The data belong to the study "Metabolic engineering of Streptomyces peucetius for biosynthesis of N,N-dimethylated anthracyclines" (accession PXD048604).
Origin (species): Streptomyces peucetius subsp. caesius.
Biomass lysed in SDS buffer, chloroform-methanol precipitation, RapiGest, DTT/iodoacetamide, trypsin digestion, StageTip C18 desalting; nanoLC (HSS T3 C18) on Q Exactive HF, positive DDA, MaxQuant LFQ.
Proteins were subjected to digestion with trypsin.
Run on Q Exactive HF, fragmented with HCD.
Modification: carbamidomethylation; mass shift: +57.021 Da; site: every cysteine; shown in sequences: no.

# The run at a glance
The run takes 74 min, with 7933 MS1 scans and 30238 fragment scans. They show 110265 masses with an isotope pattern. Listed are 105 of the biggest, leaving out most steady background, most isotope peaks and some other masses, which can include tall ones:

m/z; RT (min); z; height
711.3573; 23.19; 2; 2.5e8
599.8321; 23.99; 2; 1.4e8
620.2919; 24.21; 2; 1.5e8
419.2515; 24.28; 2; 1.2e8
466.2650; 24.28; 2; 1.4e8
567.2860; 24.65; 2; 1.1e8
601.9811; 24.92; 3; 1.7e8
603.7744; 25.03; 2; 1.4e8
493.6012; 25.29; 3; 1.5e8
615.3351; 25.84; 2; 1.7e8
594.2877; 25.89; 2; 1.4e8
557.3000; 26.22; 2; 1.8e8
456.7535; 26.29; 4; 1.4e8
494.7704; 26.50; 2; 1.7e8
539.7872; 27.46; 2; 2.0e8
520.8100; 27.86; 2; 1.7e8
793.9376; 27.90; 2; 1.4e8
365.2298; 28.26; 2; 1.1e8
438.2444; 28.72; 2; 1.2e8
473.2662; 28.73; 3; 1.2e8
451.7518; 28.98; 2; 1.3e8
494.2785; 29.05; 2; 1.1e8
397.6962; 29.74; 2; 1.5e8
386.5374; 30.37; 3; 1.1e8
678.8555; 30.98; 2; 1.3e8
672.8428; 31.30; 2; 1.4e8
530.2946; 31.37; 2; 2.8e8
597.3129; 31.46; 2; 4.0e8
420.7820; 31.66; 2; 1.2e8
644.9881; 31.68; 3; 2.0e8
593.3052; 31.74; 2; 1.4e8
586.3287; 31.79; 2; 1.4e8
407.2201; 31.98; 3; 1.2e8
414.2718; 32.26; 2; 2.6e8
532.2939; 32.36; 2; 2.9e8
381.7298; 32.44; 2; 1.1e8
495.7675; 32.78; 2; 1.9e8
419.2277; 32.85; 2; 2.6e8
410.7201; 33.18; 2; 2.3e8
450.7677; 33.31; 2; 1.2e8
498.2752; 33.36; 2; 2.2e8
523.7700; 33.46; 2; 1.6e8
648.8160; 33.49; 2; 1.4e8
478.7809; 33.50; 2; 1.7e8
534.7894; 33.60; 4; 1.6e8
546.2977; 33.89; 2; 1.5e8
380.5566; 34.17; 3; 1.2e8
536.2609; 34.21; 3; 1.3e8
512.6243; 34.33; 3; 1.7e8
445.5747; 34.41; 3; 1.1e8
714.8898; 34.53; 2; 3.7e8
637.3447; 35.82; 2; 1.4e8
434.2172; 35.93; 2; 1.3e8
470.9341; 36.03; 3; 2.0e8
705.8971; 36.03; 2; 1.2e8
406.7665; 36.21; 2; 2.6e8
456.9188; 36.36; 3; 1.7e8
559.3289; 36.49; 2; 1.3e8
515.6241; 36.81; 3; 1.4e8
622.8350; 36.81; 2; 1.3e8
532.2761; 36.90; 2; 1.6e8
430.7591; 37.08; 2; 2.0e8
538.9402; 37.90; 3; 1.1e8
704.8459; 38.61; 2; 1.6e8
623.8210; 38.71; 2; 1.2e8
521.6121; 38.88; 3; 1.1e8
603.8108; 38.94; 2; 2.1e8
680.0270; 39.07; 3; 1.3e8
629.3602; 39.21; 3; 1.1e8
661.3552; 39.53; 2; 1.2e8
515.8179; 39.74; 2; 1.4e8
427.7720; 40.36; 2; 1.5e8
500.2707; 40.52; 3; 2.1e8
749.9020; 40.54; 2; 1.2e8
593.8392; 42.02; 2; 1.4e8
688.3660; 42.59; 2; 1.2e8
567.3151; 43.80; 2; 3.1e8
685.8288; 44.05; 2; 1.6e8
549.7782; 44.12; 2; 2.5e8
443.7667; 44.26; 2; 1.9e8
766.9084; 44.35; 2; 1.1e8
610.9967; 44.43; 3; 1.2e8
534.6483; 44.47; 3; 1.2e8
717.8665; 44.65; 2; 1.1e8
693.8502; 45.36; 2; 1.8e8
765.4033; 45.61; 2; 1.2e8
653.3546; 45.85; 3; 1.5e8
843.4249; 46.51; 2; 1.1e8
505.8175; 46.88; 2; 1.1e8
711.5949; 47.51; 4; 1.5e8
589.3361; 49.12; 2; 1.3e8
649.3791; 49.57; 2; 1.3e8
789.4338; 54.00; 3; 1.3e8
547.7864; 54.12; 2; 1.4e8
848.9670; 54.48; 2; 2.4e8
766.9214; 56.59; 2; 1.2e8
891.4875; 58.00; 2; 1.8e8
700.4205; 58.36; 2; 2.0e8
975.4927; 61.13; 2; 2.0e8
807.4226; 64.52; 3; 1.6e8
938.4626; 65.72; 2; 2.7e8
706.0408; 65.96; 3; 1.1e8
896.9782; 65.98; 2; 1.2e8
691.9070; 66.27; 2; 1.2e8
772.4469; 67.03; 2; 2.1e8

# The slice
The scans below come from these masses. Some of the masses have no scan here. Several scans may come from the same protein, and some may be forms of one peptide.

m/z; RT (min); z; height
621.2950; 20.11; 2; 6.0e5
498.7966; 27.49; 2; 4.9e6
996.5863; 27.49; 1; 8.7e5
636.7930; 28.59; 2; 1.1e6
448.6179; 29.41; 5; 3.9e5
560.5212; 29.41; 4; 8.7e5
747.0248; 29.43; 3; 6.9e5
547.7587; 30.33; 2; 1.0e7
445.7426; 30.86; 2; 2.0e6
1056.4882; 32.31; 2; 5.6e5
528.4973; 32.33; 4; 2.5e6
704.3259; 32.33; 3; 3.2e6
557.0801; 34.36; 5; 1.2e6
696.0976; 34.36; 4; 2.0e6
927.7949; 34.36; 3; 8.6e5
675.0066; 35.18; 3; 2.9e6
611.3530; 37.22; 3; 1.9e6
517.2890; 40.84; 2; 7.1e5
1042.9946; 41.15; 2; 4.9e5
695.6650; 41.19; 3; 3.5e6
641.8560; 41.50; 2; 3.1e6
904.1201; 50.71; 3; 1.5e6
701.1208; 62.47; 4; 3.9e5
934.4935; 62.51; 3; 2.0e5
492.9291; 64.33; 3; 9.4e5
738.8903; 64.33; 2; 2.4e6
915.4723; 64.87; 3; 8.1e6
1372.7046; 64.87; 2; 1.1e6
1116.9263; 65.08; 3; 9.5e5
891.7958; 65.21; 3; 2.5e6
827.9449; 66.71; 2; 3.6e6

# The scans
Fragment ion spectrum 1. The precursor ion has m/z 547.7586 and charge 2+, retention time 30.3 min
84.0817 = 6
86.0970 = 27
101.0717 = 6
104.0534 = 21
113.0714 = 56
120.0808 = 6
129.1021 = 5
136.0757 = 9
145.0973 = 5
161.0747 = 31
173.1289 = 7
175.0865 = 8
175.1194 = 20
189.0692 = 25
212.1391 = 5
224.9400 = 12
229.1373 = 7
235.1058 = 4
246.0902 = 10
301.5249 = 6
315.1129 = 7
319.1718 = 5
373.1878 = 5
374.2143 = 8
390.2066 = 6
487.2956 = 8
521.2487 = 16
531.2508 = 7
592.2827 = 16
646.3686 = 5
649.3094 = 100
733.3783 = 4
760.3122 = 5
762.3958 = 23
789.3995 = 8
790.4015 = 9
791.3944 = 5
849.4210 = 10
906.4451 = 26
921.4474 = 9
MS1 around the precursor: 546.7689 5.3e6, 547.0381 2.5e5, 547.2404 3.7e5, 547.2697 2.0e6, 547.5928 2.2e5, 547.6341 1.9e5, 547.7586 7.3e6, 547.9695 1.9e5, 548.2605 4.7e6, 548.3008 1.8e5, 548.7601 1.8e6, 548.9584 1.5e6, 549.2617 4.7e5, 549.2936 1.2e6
Call: GMGSLGAMQSR (99%)
Source protein: Inosine-5'-monophosphate dehydrogenase (guaB, A0ABY6IA49)
Fragment matches: Imm-L/I 86.0970, Imm-Q 101.0717, Imm-M 104.0534, a2 161.0747, y1 175.1194, b2 189.0692, b3 246.0902, b4-H2O 315.1129, y3-NH3 373.1878, y3 390.2066, y4 521.2487, y5 592.2827, y6 649.3094, y7 762.3958, y8 849.4210, y9 906.4451

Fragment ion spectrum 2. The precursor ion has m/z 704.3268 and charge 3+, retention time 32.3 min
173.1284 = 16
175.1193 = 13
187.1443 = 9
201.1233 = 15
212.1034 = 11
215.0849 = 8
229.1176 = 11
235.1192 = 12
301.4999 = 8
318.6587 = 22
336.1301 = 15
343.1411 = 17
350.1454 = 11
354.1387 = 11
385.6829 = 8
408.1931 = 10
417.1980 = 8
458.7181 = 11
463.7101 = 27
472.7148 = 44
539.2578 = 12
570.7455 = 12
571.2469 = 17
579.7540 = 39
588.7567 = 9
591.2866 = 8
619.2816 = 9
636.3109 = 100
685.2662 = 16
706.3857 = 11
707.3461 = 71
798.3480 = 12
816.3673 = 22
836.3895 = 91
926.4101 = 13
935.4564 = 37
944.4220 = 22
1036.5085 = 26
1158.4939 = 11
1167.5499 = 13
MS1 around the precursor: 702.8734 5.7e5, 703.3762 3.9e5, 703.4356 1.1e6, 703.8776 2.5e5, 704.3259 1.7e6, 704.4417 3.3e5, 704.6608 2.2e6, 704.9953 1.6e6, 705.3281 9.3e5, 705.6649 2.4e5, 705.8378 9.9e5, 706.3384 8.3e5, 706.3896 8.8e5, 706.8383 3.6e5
Call: ESHPHDIQMTVEAPNYSR (99%)
Source protein: Inosine-5'-monophosphate dehydrogenase (guaB, A0ABY6IA49)
Fragment matches: int. TV-CO 173.1284, y1 175.1193, int. TV 201.1233, int. PN 212.1034, int. DI 229.1176, int. HP 235.1192, y5++ 318.6587, b3-H2O 336.1301, b6-H2O++ 343.1411, int. PHD 350.1454, b3 354.1387, y3-NH3 408.1931, b8-H2O++ 463.7101, b8++ 472.7148, y4 539.2578, b10-H2O++ 579.7540, b10++ 588.7567, int. PHDIQ 591.2866, y5-NH3 619.2816, y5 636.3109, b6-H2O 685.2662, y6 707.3461, b7-H2O 798.3480, b7 816.3673, y7 836.3895, b8-H2O 926.4101, y8 935.4564, b8 944.4220, y9 1036.5085, b10-H2O 1158.4939, y10 1167.5499

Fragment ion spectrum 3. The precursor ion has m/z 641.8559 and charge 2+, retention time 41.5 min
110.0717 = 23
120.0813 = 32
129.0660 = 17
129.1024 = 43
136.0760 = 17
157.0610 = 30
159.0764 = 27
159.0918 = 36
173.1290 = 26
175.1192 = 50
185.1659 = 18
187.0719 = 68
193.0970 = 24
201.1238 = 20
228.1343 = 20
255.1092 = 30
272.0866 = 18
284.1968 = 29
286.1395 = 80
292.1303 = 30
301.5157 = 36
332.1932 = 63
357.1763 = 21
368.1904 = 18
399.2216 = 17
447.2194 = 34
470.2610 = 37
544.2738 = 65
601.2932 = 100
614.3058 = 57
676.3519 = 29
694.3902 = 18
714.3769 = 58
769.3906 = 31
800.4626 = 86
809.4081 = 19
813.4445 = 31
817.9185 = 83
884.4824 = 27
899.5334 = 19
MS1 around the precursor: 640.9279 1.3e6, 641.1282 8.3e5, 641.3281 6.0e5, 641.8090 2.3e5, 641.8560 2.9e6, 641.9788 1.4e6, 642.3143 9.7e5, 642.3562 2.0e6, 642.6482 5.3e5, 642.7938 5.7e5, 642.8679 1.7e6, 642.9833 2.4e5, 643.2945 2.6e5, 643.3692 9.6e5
Call: GEVLAVIGPN(deam)GAGK (99%)
Source protein: ATP-binding cassette domain-containing protein (OGH68_08660, A0ABY6I3I9)
Fragment matches: int. GA 129.0660, y1-H2O 129.1024, a2 159.0764, b2 187.0719, int. VLA 284.1968, b3 286.1395, y4 332.1932, b4 399.2216, y5 447.2194, b5 470.2610, y6 544.2738, y7 601.2932, y8 714.3769, y9 813.4445, y10 884.4824

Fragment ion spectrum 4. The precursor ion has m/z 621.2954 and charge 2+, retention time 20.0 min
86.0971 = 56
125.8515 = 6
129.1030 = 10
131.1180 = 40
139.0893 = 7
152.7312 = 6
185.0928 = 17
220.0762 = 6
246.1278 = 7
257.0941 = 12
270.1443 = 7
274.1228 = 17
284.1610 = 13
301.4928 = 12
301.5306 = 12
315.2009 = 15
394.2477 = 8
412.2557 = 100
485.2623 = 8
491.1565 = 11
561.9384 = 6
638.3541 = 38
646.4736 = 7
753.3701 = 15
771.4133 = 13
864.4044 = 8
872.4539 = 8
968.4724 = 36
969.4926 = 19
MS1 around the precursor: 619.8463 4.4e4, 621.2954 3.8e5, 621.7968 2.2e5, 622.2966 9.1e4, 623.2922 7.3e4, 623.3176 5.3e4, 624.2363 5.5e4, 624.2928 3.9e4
Call: ICSQDPEPPAK (99%)
Fragment matches: Imm-L/I 86.0971, y1-H2O 129.1030, a2 246.1278, b2 274.1228, y3 315.2009, y4-H2O 394.2477, y4 412.2557, int. CSQD 491.1565, y6 638.3541, y7 753.3701, y8-NH3 864.4044, y9 968.4724

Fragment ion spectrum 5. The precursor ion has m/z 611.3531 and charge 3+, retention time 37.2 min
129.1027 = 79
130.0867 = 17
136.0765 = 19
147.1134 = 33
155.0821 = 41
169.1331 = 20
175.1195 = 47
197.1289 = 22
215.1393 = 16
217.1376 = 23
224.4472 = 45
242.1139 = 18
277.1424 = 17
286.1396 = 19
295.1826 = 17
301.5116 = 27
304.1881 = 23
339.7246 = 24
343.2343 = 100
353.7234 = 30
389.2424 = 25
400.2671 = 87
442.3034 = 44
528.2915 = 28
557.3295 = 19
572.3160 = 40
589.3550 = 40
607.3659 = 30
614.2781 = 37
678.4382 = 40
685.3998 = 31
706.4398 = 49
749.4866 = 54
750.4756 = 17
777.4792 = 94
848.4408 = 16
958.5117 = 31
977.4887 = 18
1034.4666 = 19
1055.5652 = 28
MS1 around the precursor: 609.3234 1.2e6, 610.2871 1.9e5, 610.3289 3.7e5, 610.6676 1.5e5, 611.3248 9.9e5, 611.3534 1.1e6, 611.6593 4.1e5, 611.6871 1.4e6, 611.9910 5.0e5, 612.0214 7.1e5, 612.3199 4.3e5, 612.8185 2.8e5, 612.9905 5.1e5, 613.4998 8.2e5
Call: HRLVTVAPGSSGIDVPVK (90%)
Fragment matches: y1-H2O 129.1027, y1-NH3 130.0867, y1 147.1134, int. PG 155.0821, int. VP-CO 169.1331, int. VP 197.1289, int. PGS 242.1139, b2-NH3 277.1424, int. GID 286.1396, b5-H2O++ 295.1826, b5++ 304.1881, y3 343.2343, b6++ 353.7234, b7++ 389.2424, y4 442.3034, y11++ 528.2915, y5 557.3295, b5-H2O 589.3550, b5 607.3659, a6 678.4382, b6 706.4398, b7 777.4792, y10 958.5117, y11 1055.5652

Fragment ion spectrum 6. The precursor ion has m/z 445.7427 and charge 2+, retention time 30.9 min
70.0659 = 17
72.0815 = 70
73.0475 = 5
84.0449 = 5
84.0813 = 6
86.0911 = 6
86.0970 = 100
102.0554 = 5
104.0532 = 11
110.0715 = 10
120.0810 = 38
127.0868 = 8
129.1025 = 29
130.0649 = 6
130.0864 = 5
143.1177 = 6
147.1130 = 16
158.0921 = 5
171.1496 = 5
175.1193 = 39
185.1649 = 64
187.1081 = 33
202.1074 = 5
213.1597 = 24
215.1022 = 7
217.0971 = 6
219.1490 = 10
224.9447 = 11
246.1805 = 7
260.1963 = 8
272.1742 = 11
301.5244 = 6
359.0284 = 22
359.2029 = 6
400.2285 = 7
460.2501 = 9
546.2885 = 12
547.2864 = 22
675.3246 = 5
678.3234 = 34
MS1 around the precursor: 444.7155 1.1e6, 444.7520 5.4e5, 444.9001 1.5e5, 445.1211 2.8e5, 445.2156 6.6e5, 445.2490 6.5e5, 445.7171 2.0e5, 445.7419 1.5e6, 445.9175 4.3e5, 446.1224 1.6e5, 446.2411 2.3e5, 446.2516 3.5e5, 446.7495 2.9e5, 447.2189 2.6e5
Call: LVMSVADR (98%)
Source protein: ATP-binding cassette domain-containing protein (OGH68_08660, A0ABY6I3I9)
Fragment matches: Imm-V 72.0815, Imm-L/I 86.0970, Imm-M 104.0532, y1-NH3 158.0921, y1 175.1193, a2 185.1649, int. SV 187.1081, b2 213.1597, y4 460.2501, y5 547.2864, y6 678.3234

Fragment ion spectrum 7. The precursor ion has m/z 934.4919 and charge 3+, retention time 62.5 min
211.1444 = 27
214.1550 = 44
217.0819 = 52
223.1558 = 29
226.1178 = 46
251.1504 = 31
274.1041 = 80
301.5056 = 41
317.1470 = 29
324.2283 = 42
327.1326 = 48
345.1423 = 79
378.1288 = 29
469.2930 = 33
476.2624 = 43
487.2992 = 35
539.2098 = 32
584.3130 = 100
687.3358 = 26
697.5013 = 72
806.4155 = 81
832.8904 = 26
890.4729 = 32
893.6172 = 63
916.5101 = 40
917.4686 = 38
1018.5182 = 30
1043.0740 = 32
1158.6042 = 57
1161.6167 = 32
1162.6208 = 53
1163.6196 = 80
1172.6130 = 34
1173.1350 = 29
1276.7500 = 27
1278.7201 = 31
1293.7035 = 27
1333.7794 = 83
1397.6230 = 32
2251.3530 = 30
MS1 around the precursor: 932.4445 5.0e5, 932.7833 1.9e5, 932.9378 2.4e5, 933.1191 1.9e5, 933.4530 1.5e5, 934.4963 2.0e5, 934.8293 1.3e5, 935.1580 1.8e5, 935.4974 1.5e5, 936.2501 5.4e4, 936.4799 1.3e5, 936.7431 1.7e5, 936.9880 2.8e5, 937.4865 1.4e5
Call: SEGALCVFFDDVKGPDGNPVPLIVKK (90%)
Source protein: Arginine--tRNA ligase (argS, A0ABY6ID67)
Fragment matches: b2 217.0819, b3 274.1041, a4 317.1470, int. PLI 324.2283, b4-H2O 327.1326, b4 345.1423, int. FDD 378.1288, y6 697.5013, y8 893.6172, y19++ 1043.0740, y21-H2O++ 1163.6196, y21++ 1172.6130, y12 1276.7500, y13 1333.7794

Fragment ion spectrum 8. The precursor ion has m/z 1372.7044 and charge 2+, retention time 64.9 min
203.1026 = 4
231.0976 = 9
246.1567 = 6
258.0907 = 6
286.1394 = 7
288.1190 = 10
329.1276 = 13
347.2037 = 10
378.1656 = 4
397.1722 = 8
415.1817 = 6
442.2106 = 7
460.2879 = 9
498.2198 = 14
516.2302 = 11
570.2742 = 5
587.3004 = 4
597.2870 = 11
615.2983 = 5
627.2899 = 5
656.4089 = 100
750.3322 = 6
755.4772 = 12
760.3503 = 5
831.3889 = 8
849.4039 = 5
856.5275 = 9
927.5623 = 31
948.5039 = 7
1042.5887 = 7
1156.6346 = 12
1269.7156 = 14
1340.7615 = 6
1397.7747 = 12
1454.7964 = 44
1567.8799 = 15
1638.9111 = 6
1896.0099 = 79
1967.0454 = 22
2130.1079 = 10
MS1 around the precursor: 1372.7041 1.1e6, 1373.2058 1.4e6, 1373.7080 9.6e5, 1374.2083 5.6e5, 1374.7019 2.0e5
Call: TEGLDVYAPCALGGALNDATVPVLTAR (99%)
Fragment matches: a2 203.1026, b2 231.0976, y2 246.1567, int. PC 258.0907, int. GLD 286.1394, b3 288.1190, int. APC 329.1276, y3 347.2037, int. DVY 378.1656, int. EGLD 415.1817, int. PCAL 442.2106, y4 460.2879, b5-H2O 498.2198, b5 516.2302, a6 587.3004, b6-H2O 597.2870, b6 615.2983, y6 656.4089, y7 755.4772, b7-H2O 760.3503, b8-H2O 831.3889, b8 849.4039, y8 856.5275, y9 927.5623, y19++ 948.5039, y10 1042.5887, y11 1156.6346, y12 1269.7156, y13 1340.7615, y14 1397.7747, y15 1454.7964, y16 1567.8799, y17 1638.9111, y19 1896.0099, y20 1967.0454, y21 2130.1079

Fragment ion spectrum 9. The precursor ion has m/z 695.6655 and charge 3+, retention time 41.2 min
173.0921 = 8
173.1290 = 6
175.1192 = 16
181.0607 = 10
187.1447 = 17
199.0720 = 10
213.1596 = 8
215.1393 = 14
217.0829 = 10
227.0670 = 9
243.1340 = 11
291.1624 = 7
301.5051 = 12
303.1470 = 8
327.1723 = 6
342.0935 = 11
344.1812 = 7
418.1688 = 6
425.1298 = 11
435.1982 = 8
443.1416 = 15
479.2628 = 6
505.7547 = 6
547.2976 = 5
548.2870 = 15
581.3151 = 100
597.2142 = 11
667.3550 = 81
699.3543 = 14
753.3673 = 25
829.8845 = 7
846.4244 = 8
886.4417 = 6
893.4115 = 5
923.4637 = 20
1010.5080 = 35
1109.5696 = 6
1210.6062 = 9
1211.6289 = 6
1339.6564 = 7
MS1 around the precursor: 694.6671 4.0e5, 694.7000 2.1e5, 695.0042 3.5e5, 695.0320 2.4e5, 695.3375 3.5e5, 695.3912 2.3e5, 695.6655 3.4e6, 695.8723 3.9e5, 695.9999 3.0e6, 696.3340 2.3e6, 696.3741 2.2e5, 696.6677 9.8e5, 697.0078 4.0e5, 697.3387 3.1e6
Call: EDDTATIETVSGLGDPATHR (90%)
Fragment matches: int. TA 173.0921, y1 175.1192, int. TI-CO 187.1447, int. TI 215.1393, a2 217.0829, b2-H2O 227.0670, int. IE 243.1340, y5++ 291.1624, b3-H2O 342.0935, int. TIE 344.1812, b4-H2O 443.1416, y10++ 505.7547, y5 581.3151, y7 753.3673, y9 923.4637, y10 1010.5080, y11 1109.5696, y12 1210.6062, y13 1339.6564

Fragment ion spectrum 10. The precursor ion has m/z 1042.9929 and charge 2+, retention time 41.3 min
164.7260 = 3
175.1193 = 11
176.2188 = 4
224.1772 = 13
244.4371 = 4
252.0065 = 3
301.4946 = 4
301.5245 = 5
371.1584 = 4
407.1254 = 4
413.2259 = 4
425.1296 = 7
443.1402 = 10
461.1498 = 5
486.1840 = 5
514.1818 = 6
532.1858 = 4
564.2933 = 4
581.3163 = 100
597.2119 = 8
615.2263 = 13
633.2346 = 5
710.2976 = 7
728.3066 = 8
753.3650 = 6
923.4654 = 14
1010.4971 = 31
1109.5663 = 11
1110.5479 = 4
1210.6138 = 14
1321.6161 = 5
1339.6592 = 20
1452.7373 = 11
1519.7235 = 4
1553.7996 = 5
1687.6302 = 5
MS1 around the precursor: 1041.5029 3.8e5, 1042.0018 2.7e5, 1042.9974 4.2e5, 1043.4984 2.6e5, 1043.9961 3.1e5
Same neutral mass as scan 9, in a different charge state and at about the same time. The peaks in common include that scan's y1, y5, y7, y9, y10, y11, y12 and y13.
Call: EDDTATIETVSGLGDPATHR (99%)
Fragment matches: y1 175.1193, y3 413.2259, b4-H2O 443.1402, b4 461.1498, b5-H2O 514.1818, b5 532.1858, y5-NH3 564.2933, y5 581.3163, b6-H2O 615.2263, b6 633.2346, b7-H2O 728.3066, y7 753.3650, y9 923.4654, y10 1010.4971, y11 1109.5663, y12 1210.6138, y13 1339.6592, y14 1452.7373, y15 1553.7996

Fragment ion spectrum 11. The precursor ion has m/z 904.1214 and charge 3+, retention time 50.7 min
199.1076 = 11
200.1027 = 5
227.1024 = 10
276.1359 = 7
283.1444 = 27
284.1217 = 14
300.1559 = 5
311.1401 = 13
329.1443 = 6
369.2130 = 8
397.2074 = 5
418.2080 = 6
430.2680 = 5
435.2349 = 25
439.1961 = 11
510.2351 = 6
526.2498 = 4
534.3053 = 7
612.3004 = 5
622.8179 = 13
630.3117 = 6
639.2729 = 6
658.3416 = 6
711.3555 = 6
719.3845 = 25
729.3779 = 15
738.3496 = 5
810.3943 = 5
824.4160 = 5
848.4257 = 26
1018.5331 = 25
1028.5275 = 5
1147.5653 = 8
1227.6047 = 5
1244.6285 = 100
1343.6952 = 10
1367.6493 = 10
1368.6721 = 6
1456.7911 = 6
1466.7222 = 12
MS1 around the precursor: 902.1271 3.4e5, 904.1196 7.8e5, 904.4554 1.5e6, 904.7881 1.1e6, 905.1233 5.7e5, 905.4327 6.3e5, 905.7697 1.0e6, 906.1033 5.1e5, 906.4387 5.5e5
Call: YFQAEVASDDKLVPEGIEGQVPYR (99%)
Source protein: Inosine-5'-monophosphate dehydrogenase (guaB, A0ABY6IA49)
Fragment matches: int. PE-CO 199.1076, int. QA 200.1027, int. PE 227.1024, int. FQ 276.1359, a2 283.1444, int. AEV 300.1559, b2 311.1401, int. QAE 329.1443, int. PEGI 397.2074, y3-NH3 418.2080, y3 435.2349, b3 439.1961, b4 510.2351, int. PEGIE 526.2498, y4 534.3053, y11++ 622.8179, b5 639.2729, y6 719.3845, b6 738.3496, y7 848.4257, y9 1018.5331, y10 1147.5653, y11-NH3 1227.6047, y11 1244.6285, y12 1343.6952, b12 1367.6493, y13 1456.7911, b13 1466.7222

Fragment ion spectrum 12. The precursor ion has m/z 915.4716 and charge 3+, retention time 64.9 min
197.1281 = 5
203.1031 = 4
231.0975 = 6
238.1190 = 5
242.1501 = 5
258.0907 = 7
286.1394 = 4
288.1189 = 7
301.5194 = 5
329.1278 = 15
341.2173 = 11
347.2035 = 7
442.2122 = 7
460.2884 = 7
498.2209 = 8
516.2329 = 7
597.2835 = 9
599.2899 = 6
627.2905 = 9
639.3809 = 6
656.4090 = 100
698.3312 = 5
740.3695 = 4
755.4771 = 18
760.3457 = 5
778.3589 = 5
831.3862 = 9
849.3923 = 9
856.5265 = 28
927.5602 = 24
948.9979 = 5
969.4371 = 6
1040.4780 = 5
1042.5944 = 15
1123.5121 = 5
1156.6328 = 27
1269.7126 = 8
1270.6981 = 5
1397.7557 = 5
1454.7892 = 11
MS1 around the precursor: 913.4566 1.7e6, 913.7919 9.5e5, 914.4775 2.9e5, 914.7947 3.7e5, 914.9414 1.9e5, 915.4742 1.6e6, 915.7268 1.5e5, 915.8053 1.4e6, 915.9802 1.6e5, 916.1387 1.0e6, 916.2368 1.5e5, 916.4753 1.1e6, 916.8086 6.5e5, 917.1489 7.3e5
The same neutral mass as scan 8, in a different charge state and at about the same time. Shared peaks include scan 8's y6, y7, y8, y9, y10, y11, y12 and y15.
Call: TEGLDVYAPCALGGALNDATVPVLTAR (99%)
Fragment matches: int. VP 197.1281, a2 203.1031, b2 231.0975, int. ALG 242.1501, int. PC 258.0907, int. GLD 286.1394, b3 288.1189, int. APC 329.1278, y3 347.2035, int. PCAL 442.2122, y4 460.2884, b5-H2O 498.2209, b5 516.2329, b6-H2O 597.2835, y6-NH3 639.3809, y6 656.4090, y7 755.4771, b7-H2O 760.3457, b7 778.3589, b8-H2O 831.3862, b8 849.3923, y8 856.5265, y9 927.5602, y10 1042.5944, y11 1156.6328, y12 1269.7126, y15 1454.7892

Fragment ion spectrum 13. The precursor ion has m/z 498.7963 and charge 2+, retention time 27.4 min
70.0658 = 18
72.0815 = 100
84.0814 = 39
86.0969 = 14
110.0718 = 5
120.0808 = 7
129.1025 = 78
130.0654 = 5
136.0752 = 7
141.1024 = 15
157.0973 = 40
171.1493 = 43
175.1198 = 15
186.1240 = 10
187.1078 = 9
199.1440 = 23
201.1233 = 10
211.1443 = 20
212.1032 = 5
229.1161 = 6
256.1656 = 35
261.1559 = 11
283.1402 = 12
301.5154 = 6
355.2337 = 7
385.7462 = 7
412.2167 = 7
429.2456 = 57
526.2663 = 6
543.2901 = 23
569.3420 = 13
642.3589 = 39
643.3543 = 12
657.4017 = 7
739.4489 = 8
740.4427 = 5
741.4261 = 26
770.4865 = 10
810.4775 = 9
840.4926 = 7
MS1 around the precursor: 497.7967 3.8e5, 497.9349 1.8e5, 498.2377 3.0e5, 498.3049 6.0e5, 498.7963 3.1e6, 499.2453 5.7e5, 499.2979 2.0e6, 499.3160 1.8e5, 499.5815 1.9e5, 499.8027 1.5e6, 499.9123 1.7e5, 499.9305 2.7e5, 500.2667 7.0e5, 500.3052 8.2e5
Call: GVVVVNPANK (99%)
Source protein: Alpha/beta fold hydrolase (OGH68_09305, A0ABY6I3V8)
Fragment matches: Imm-P 70.0658, Imm-V 72.0815, Imm-K-NH3 84.0814, a2 129.1025, b2 157.0973, int. VV-CO 171.1493, int. VV 199.1440, int. NP 212.1032, b3 256.1656, y2 261.1559, int. NPA 283.1402, b4 355.2337, y4-NH3 412.2167, y4 429.2456, y5-NH3 526.2663, y5 543.2901, y6 642.3589, y7 741.4261, y8 840.4926

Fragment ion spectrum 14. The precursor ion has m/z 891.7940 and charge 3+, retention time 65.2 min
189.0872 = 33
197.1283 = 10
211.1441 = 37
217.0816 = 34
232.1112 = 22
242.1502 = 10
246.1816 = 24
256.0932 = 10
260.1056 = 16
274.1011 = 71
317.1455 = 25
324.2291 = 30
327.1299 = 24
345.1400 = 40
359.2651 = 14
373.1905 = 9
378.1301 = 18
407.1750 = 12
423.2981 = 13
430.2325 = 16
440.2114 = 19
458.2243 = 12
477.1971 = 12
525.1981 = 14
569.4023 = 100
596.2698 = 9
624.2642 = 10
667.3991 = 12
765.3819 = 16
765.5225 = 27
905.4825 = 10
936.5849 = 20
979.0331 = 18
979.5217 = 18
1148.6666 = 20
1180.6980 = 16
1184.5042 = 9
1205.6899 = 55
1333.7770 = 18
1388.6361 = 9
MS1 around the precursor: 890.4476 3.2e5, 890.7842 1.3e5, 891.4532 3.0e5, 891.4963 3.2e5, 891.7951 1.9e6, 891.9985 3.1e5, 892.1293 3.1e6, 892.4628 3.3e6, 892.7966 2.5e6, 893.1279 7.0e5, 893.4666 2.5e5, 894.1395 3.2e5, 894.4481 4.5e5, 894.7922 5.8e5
Relative to scan 7, this peptide measures about 128.09 Da lighter. Shared peaks include that scan's b2, b3 and b4. Shifted by that mass, divided by the ion's charge: scan 7's y6 to 569.4023 (y5 here), y8 to 765.5225 (y7 here), y12 to 1148.6666 (y11 here), y13 to 1205.6899 (y12 here), y19++ to 979.0331 (y18++ here).
Call: SEGALCVFFDDVKGPDGNPVPLIVK (99%)
Source protein: Arginine--tRNA ligase (argS, A0ABY6ID67)
Fragment matches: a2 189.0872, int. PV 197.1283, int. PL 211.1441, b2 217.0816, int. CV-CO 232.1112, int. GAL 242.1502, y2 246.1816, b3-H2O 256.0932, int. CV 260.1056, b3 274.1011, a4 317.1455, int. PLI 324.2291, b4-H2O 327.1299, b4 345.1400, y3 359.2651, int. LCV 373.1905, int. FDD 378.1301, int. CVF 407.1750, int. VPLI 423.2981, a5 430.2325, b5-H2O 440.2114, b5 458.2243, int. FDDV 477.1971, int. FFDD 525.1981, y5 569.4023, y13++ 667.3991, y7 765.5225, y17++ 905.4825, y9 936.5849, y18++ 979.0331, y11 1148.6666, y12 1205.6899, y13 1333.7770

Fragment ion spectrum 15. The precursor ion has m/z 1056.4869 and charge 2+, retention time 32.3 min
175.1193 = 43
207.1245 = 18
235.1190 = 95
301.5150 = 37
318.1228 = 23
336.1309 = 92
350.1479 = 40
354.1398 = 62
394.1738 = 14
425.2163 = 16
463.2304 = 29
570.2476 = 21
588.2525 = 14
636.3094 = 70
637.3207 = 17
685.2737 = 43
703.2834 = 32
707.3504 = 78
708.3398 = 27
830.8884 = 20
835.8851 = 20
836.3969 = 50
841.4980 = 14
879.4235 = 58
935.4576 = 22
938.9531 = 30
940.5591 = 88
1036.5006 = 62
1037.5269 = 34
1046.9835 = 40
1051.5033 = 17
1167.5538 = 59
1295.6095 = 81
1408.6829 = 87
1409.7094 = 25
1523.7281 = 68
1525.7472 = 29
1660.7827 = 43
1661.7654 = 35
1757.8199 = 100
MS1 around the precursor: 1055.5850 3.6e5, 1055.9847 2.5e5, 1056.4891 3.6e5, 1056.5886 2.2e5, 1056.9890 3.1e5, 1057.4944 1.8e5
Call: ESHPHDIQMTVEAPNYSR as its M+1 isotope (99%)
Source protein: Inosine-5'-monophosphate dehydrogenase (guaB, A0ABY6IA49)
Fragment matches: y1 175.1193, int. HP-CO 207.1245, int. HP 235.1190, b3-H2O 336.1309, int. PHD 350.1479, b3 354.1398, y3 425.2163, int. PHDI 463.2304, b5-H2O 570.2476, b5 588.2525, y5 636.3094, b6-H2O 685.2737, b6 703.2834, y6 707.3504, y14++ 830.8884, y7 836.3969, y15++ 879.4235, y8 935.4576, y16-H2O++ 938.9531, y9 1036.5006, precursor-H2O++ 1046.9835, y10 1167.5538, y11 1295.6095, y12 1408.6829, y13 1523.7281, y14 1660.7827, y15 1757.8199

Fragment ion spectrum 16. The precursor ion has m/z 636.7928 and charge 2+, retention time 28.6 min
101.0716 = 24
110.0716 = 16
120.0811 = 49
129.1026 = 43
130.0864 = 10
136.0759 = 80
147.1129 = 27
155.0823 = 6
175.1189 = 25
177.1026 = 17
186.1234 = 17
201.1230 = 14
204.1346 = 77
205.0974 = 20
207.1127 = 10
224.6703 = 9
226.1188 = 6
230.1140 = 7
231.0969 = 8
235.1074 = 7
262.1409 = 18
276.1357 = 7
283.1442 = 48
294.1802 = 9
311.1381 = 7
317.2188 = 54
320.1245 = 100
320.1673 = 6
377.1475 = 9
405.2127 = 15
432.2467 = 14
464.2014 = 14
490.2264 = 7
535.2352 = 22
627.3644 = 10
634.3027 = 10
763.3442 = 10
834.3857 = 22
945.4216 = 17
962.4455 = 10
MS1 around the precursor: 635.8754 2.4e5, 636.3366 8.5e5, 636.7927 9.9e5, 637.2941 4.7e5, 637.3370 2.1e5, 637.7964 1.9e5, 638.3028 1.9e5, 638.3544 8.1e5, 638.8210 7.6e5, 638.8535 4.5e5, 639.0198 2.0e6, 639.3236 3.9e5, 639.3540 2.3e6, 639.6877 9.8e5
Call: YFQAEVASDDK (99%)
Source protein: Inosine-5'-monophosphate dehydrogenase (guaB, A0ABY6IA49)
Fragment matches: Imm-Q 101.0716, Imm-F 120.0811, y1-H2O 129.1026, y1-NH3 130.0864, Imm-Y 136.0759, y1 147.1129, y2 262.1409, a2 283.1442, b2 311.1381, y4 464.2014, y5 535.2352, y6 634.3027, y7 763.3442, y8 834.3857, y9-NH3 945.4216, y9 962.4455

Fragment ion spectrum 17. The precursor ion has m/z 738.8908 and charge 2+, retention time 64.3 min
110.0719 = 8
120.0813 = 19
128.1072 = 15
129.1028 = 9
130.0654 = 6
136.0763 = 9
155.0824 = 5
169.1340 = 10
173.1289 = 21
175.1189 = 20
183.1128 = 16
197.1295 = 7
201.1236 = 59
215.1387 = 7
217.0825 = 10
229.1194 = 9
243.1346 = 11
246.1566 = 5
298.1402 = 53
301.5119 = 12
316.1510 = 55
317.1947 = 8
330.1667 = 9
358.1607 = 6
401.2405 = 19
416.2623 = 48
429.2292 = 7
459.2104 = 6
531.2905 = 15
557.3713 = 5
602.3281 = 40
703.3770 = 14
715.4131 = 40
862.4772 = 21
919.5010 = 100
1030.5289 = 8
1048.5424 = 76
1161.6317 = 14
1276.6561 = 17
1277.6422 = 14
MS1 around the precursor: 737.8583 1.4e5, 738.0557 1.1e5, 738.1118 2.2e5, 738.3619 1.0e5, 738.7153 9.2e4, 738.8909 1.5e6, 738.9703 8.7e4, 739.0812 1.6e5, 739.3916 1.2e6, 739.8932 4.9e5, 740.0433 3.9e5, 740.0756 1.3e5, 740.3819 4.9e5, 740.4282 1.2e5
Call: VTDIEGFLADVAAR (99%)
Fragment matches: Imm-F 120.0813, a2 173.1289, y1 175.1189, b2-H2O 183.1128, b2 201.1236, int. IE-CO 215.1387, int. TD 217.0825, int. DI 229.1194, int. IE 243.1346, y2 246.1566, b3-H2O 298.1402, b3 316.1510, y3 317.1947, int. TDI 330.1667, int. DIE 358.1607, a4 401.2405, y4 416.2623, b4 429.2292, int. TDIE 459.2104, y5 531.2905, y6 602.3281, y7 715.4131, y8 862.4772, y9 919.5010, y10-H2O 1030.5289, y10 1048.5424, y11 1161.6317, y12 1276.6561

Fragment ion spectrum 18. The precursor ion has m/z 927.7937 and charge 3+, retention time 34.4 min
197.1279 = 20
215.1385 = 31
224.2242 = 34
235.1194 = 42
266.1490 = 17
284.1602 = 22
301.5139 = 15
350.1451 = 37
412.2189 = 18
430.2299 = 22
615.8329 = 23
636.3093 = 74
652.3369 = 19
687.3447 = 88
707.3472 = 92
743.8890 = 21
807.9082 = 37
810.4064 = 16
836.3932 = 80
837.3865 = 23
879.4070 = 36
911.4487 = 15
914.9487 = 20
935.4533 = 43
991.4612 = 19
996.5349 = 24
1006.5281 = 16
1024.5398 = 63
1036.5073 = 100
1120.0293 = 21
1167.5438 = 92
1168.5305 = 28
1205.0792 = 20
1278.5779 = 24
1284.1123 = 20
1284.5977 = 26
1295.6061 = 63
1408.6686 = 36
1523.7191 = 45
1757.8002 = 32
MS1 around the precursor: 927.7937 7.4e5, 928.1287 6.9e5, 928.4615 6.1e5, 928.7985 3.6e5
Compared with scan 2, this peptide measures about 670.40 Da heavier. Recurring here: scan 2's y5, y6, y7, y8, y9 and y10. Shifted by that mass, divided by the ion's charge: that scan's b3 to 1024.5398 (b10 here), b8++ to 807.9082 (b15++ here).
Call: ITSAGLKESHPHDIQMTVEAPNYSR (99%)
Source protein: Inosine-5'-monophosphate dehydrogenase (guaB, A0ABY6IA49)
Fragment matches: b2-H2O 197.1279, b2 215.1385, int. HP 235.1194, b3-H2O 284.1602, int. PHD 350.1451, b5-H2O 412.2189, b5 430.2299, y5 636.3093, b13++ 687.3447, y6 707.3472, b14++ 743.8890, b15++ 807.9082, y7 836.3932, y15++ 879.4070, b17-H2O++ 914.9487, y8 935.4533, y17++ 991.4612, b10-H2O 1006.5281, b10 1024.5398, y9 1036.5073, y19++ 1120.0293, y10 1167.5438, y21++ 1205.0792, y11-NH3 1278.5779, y23++ 1284.1123, y11 1295.6061, y12 1408.6686, y13 1523.7191, y15 1757.8002

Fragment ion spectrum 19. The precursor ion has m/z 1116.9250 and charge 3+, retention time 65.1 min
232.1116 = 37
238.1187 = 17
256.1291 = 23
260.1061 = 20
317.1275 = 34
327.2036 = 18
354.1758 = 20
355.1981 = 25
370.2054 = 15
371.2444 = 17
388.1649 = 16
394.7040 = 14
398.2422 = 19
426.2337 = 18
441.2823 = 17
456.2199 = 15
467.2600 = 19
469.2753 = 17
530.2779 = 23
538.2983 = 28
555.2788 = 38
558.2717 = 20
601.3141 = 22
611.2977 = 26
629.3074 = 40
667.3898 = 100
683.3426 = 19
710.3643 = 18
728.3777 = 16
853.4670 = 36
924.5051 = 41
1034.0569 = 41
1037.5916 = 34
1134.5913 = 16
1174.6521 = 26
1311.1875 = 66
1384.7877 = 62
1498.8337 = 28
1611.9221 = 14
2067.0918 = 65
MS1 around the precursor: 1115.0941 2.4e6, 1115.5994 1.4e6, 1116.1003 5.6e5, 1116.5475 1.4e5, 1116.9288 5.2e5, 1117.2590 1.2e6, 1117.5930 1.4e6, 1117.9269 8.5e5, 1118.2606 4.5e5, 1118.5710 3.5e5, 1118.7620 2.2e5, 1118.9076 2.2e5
Call: CVGAGLAVPSAVAEPEGTALNPLHLAWPAGAPVR (90%)
Fragment matches: a2 232.1116, int. PSA-H2O 238.1187, int. PSA 256.1291, b2 260.1061, b3 317.1275, int. AVPS 355.1981, y3 371.2444, b4 388.1649, int. PSAVA 426.2337, a6 530.2779, int. PSAVAE 555.2788, b6 558.2717, a7 601.3141, b7-H2O 611.2977, b7 629.3074, y7 667.3898, b8-H2O 710.3643, b8 728.3777, y8 853.4670, y9 924.5051, y20++ 1034.0569, y10 1037.5916, y11 1174.6521, y26++ 1311.1875, y13 1384.7877, y14 1498.8337, y15 1611.9221, y20 2067.0918

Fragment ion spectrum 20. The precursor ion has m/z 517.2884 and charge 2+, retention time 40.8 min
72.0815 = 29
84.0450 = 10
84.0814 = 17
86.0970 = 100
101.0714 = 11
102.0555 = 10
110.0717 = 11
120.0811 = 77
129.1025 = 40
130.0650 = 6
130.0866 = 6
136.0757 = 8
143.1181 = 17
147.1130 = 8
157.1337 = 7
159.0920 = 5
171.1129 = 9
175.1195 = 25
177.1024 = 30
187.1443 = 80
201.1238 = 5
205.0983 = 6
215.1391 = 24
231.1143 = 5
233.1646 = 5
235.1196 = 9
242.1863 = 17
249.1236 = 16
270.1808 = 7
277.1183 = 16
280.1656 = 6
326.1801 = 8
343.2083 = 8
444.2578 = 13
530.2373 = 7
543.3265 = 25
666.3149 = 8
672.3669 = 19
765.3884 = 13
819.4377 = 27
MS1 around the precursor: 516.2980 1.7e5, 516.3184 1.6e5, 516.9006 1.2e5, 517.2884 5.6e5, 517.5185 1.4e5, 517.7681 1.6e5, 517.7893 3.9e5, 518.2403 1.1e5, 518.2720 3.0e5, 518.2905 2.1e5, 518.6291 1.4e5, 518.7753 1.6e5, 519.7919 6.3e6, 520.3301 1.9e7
Call: TLFEVTPAR (99%)
Fragment matches: Imm-V 72.0815, Imm-E-H2O 84.0450, Imm-L/I 86.0970, Imm-E 102.0555, Imm-F 120.0811, y1 175.1195, a2 187.1443, int. VT 201.1238, b2 215.1391, int. FE-CO 249.1236, int. FE 277.1183, y3-NH3 326.1801, y3 343.2083, y4 444.2578, y5 543.3265, y6 672.3669, y7 819.4377

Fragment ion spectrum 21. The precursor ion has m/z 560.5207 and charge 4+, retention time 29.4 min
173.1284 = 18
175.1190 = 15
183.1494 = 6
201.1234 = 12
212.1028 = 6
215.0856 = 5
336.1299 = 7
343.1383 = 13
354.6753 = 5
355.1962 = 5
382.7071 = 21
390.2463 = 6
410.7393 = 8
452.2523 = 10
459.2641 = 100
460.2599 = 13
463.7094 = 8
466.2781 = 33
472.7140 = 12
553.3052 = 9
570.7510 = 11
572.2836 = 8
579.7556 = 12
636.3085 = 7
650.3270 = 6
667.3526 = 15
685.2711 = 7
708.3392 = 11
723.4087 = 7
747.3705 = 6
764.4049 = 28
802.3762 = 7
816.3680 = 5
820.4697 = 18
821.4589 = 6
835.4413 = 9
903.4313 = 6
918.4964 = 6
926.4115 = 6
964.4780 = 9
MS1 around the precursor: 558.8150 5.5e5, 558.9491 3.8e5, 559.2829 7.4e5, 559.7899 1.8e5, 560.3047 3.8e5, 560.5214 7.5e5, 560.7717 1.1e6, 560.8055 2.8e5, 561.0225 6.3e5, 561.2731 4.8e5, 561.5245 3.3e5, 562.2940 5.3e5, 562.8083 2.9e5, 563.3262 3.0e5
Against scan 2, this peptide measures about 128.10 Da heavier. Recurring here: scan 2's b7 and b8++. Moved by the same mass, divided by the ion's charge: that scan's y4 to 667.3526 (y5 here), y5 to 764.4049 (y6 here), y5++ to 382.7071 (y6++ here), y6 to 835.4413 (y7 here), y7 to 964.4780 (y8 here).
Call: ESHPHDIQMTVEAPNYSRK (99%)
Source protein: Inosine-5'-monophosphate dehydrogenase (guaB, A0ABY6IA49)
Fragment matches: b3-H2O 336.1299, b6-H2O++ 343.1383, y6++ 382.7071, y3 390.2463, b8-H2O++ 463.7094, b8++ 472.7140, y4 553.3052, b10-H2O++ 579.7556, y5-NH3 650.3270, y5 667.3526, b6-H2O 685.2711, y6-NH3 747.3705, y6 764.4049, b7 816.3680, y7 835.4413, b8-H2O 926.4115, y8 964.4780

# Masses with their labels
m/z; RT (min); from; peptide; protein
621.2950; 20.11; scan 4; ICSQDPEPPAK; -
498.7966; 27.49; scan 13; GVVVVNPANK; Alpha/beta fold hydrolase (A0ABY6I3V8)
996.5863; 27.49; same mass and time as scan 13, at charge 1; GVVVVNPANK; Alpha/beta fold hydrolase (A0ABY6I3V8)
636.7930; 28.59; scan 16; YFQAEVASDDK; guaB
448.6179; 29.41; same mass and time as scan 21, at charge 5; ESHPHDIQMTVEAPNYSRK; guaB
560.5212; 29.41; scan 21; ESHPHDIQMTVEAPNYSRK; guaB
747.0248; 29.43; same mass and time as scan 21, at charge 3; ESHPHDIQMTVEAPNYSRK; guaB
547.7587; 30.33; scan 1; GMGSLGAMQSR; guaB
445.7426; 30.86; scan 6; LVMSVADR; ATP-binding cassette domain-containing protein (A0ABY6I3I9)
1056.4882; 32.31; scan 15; ESHPHDIQMTVEAPNYSR as its M+1 isotope; guaB
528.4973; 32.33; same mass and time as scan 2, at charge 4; ESHPHDIQMTVEAPNYSR; guaB
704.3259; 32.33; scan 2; ESHPHDIQMTVEAPNYSR; guaB
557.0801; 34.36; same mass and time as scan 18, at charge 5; ITSAGLKESHPHDIQMTVEAPNYSR; guaB
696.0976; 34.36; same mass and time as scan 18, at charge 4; ITSAGLKESHPHDIQMTVEAPNYSR; guaB
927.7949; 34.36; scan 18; ITSAGLKESHPHDIQMTVEAPNYSR; guaB
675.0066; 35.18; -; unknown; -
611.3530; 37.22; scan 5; HRLVTVAPGSSGIDVPVK; -
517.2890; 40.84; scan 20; TLFEVTPAR; -
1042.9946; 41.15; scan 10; EDDTATIETVSGLGDPATHR; -
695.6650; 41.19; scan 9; EDDTATIETVSGLGDPATHR; -
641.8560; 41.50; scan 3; GEVLAVIGPN(deam)GAGK; ATP-binding cassette domain-containing protein (A0ABY6I3I9)
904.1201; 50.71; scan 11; YFQAEVASDDKLVPEGIEGQVPYR; guaB
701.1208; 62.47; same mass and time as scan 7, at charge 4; SEGALCVFFDDVKGPDGNPVPLIVKK; argS
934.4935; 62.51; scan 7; SEGALCVFFDDVKGPDGNPVPLIVKK; argS
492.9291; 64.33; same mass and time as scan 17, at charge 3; VTDIEGFLADVAAR; -
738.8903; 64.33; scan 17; VTDIEGFLADVAAR; -
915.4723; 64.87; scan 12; TEGLDVYAPCALGGALNDATVPVLTAR; -
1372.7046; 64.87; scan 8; TEGLDVYAPCALGGALNDATVPVLTAR; -
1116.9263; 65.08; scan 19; CVGAGLAVPSAVAEPEGTALNPLHLAWPAGAPVR; -
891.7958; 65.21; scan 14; SEGALCVFFDDVKGPDGNPVPLIVK; argS
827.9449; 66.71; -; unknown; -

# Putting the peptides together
- Scans 1, 2, 11, 15, 16, 18 and 21: 6 peptides of Inosine-5'-monophosphate dehydrogenase (guaB, A0ABY6IA49). These scans cover residues 392-402, 413-436 and 474-499 of its 499 residues.
- Scans 3 and 6: 2 peptides of ATP-binding cassette domain-containing protein (OGH68_08660, A0ABY6I3I9). These scans cover residues 49-62 and 239-246 of its 348 residues.
- Scans 7 and 14: 2 peptides of Arginine--tRNA ligase (argS, A0ABY6ID67). These scans cover residues 305-330 of its 602 residues.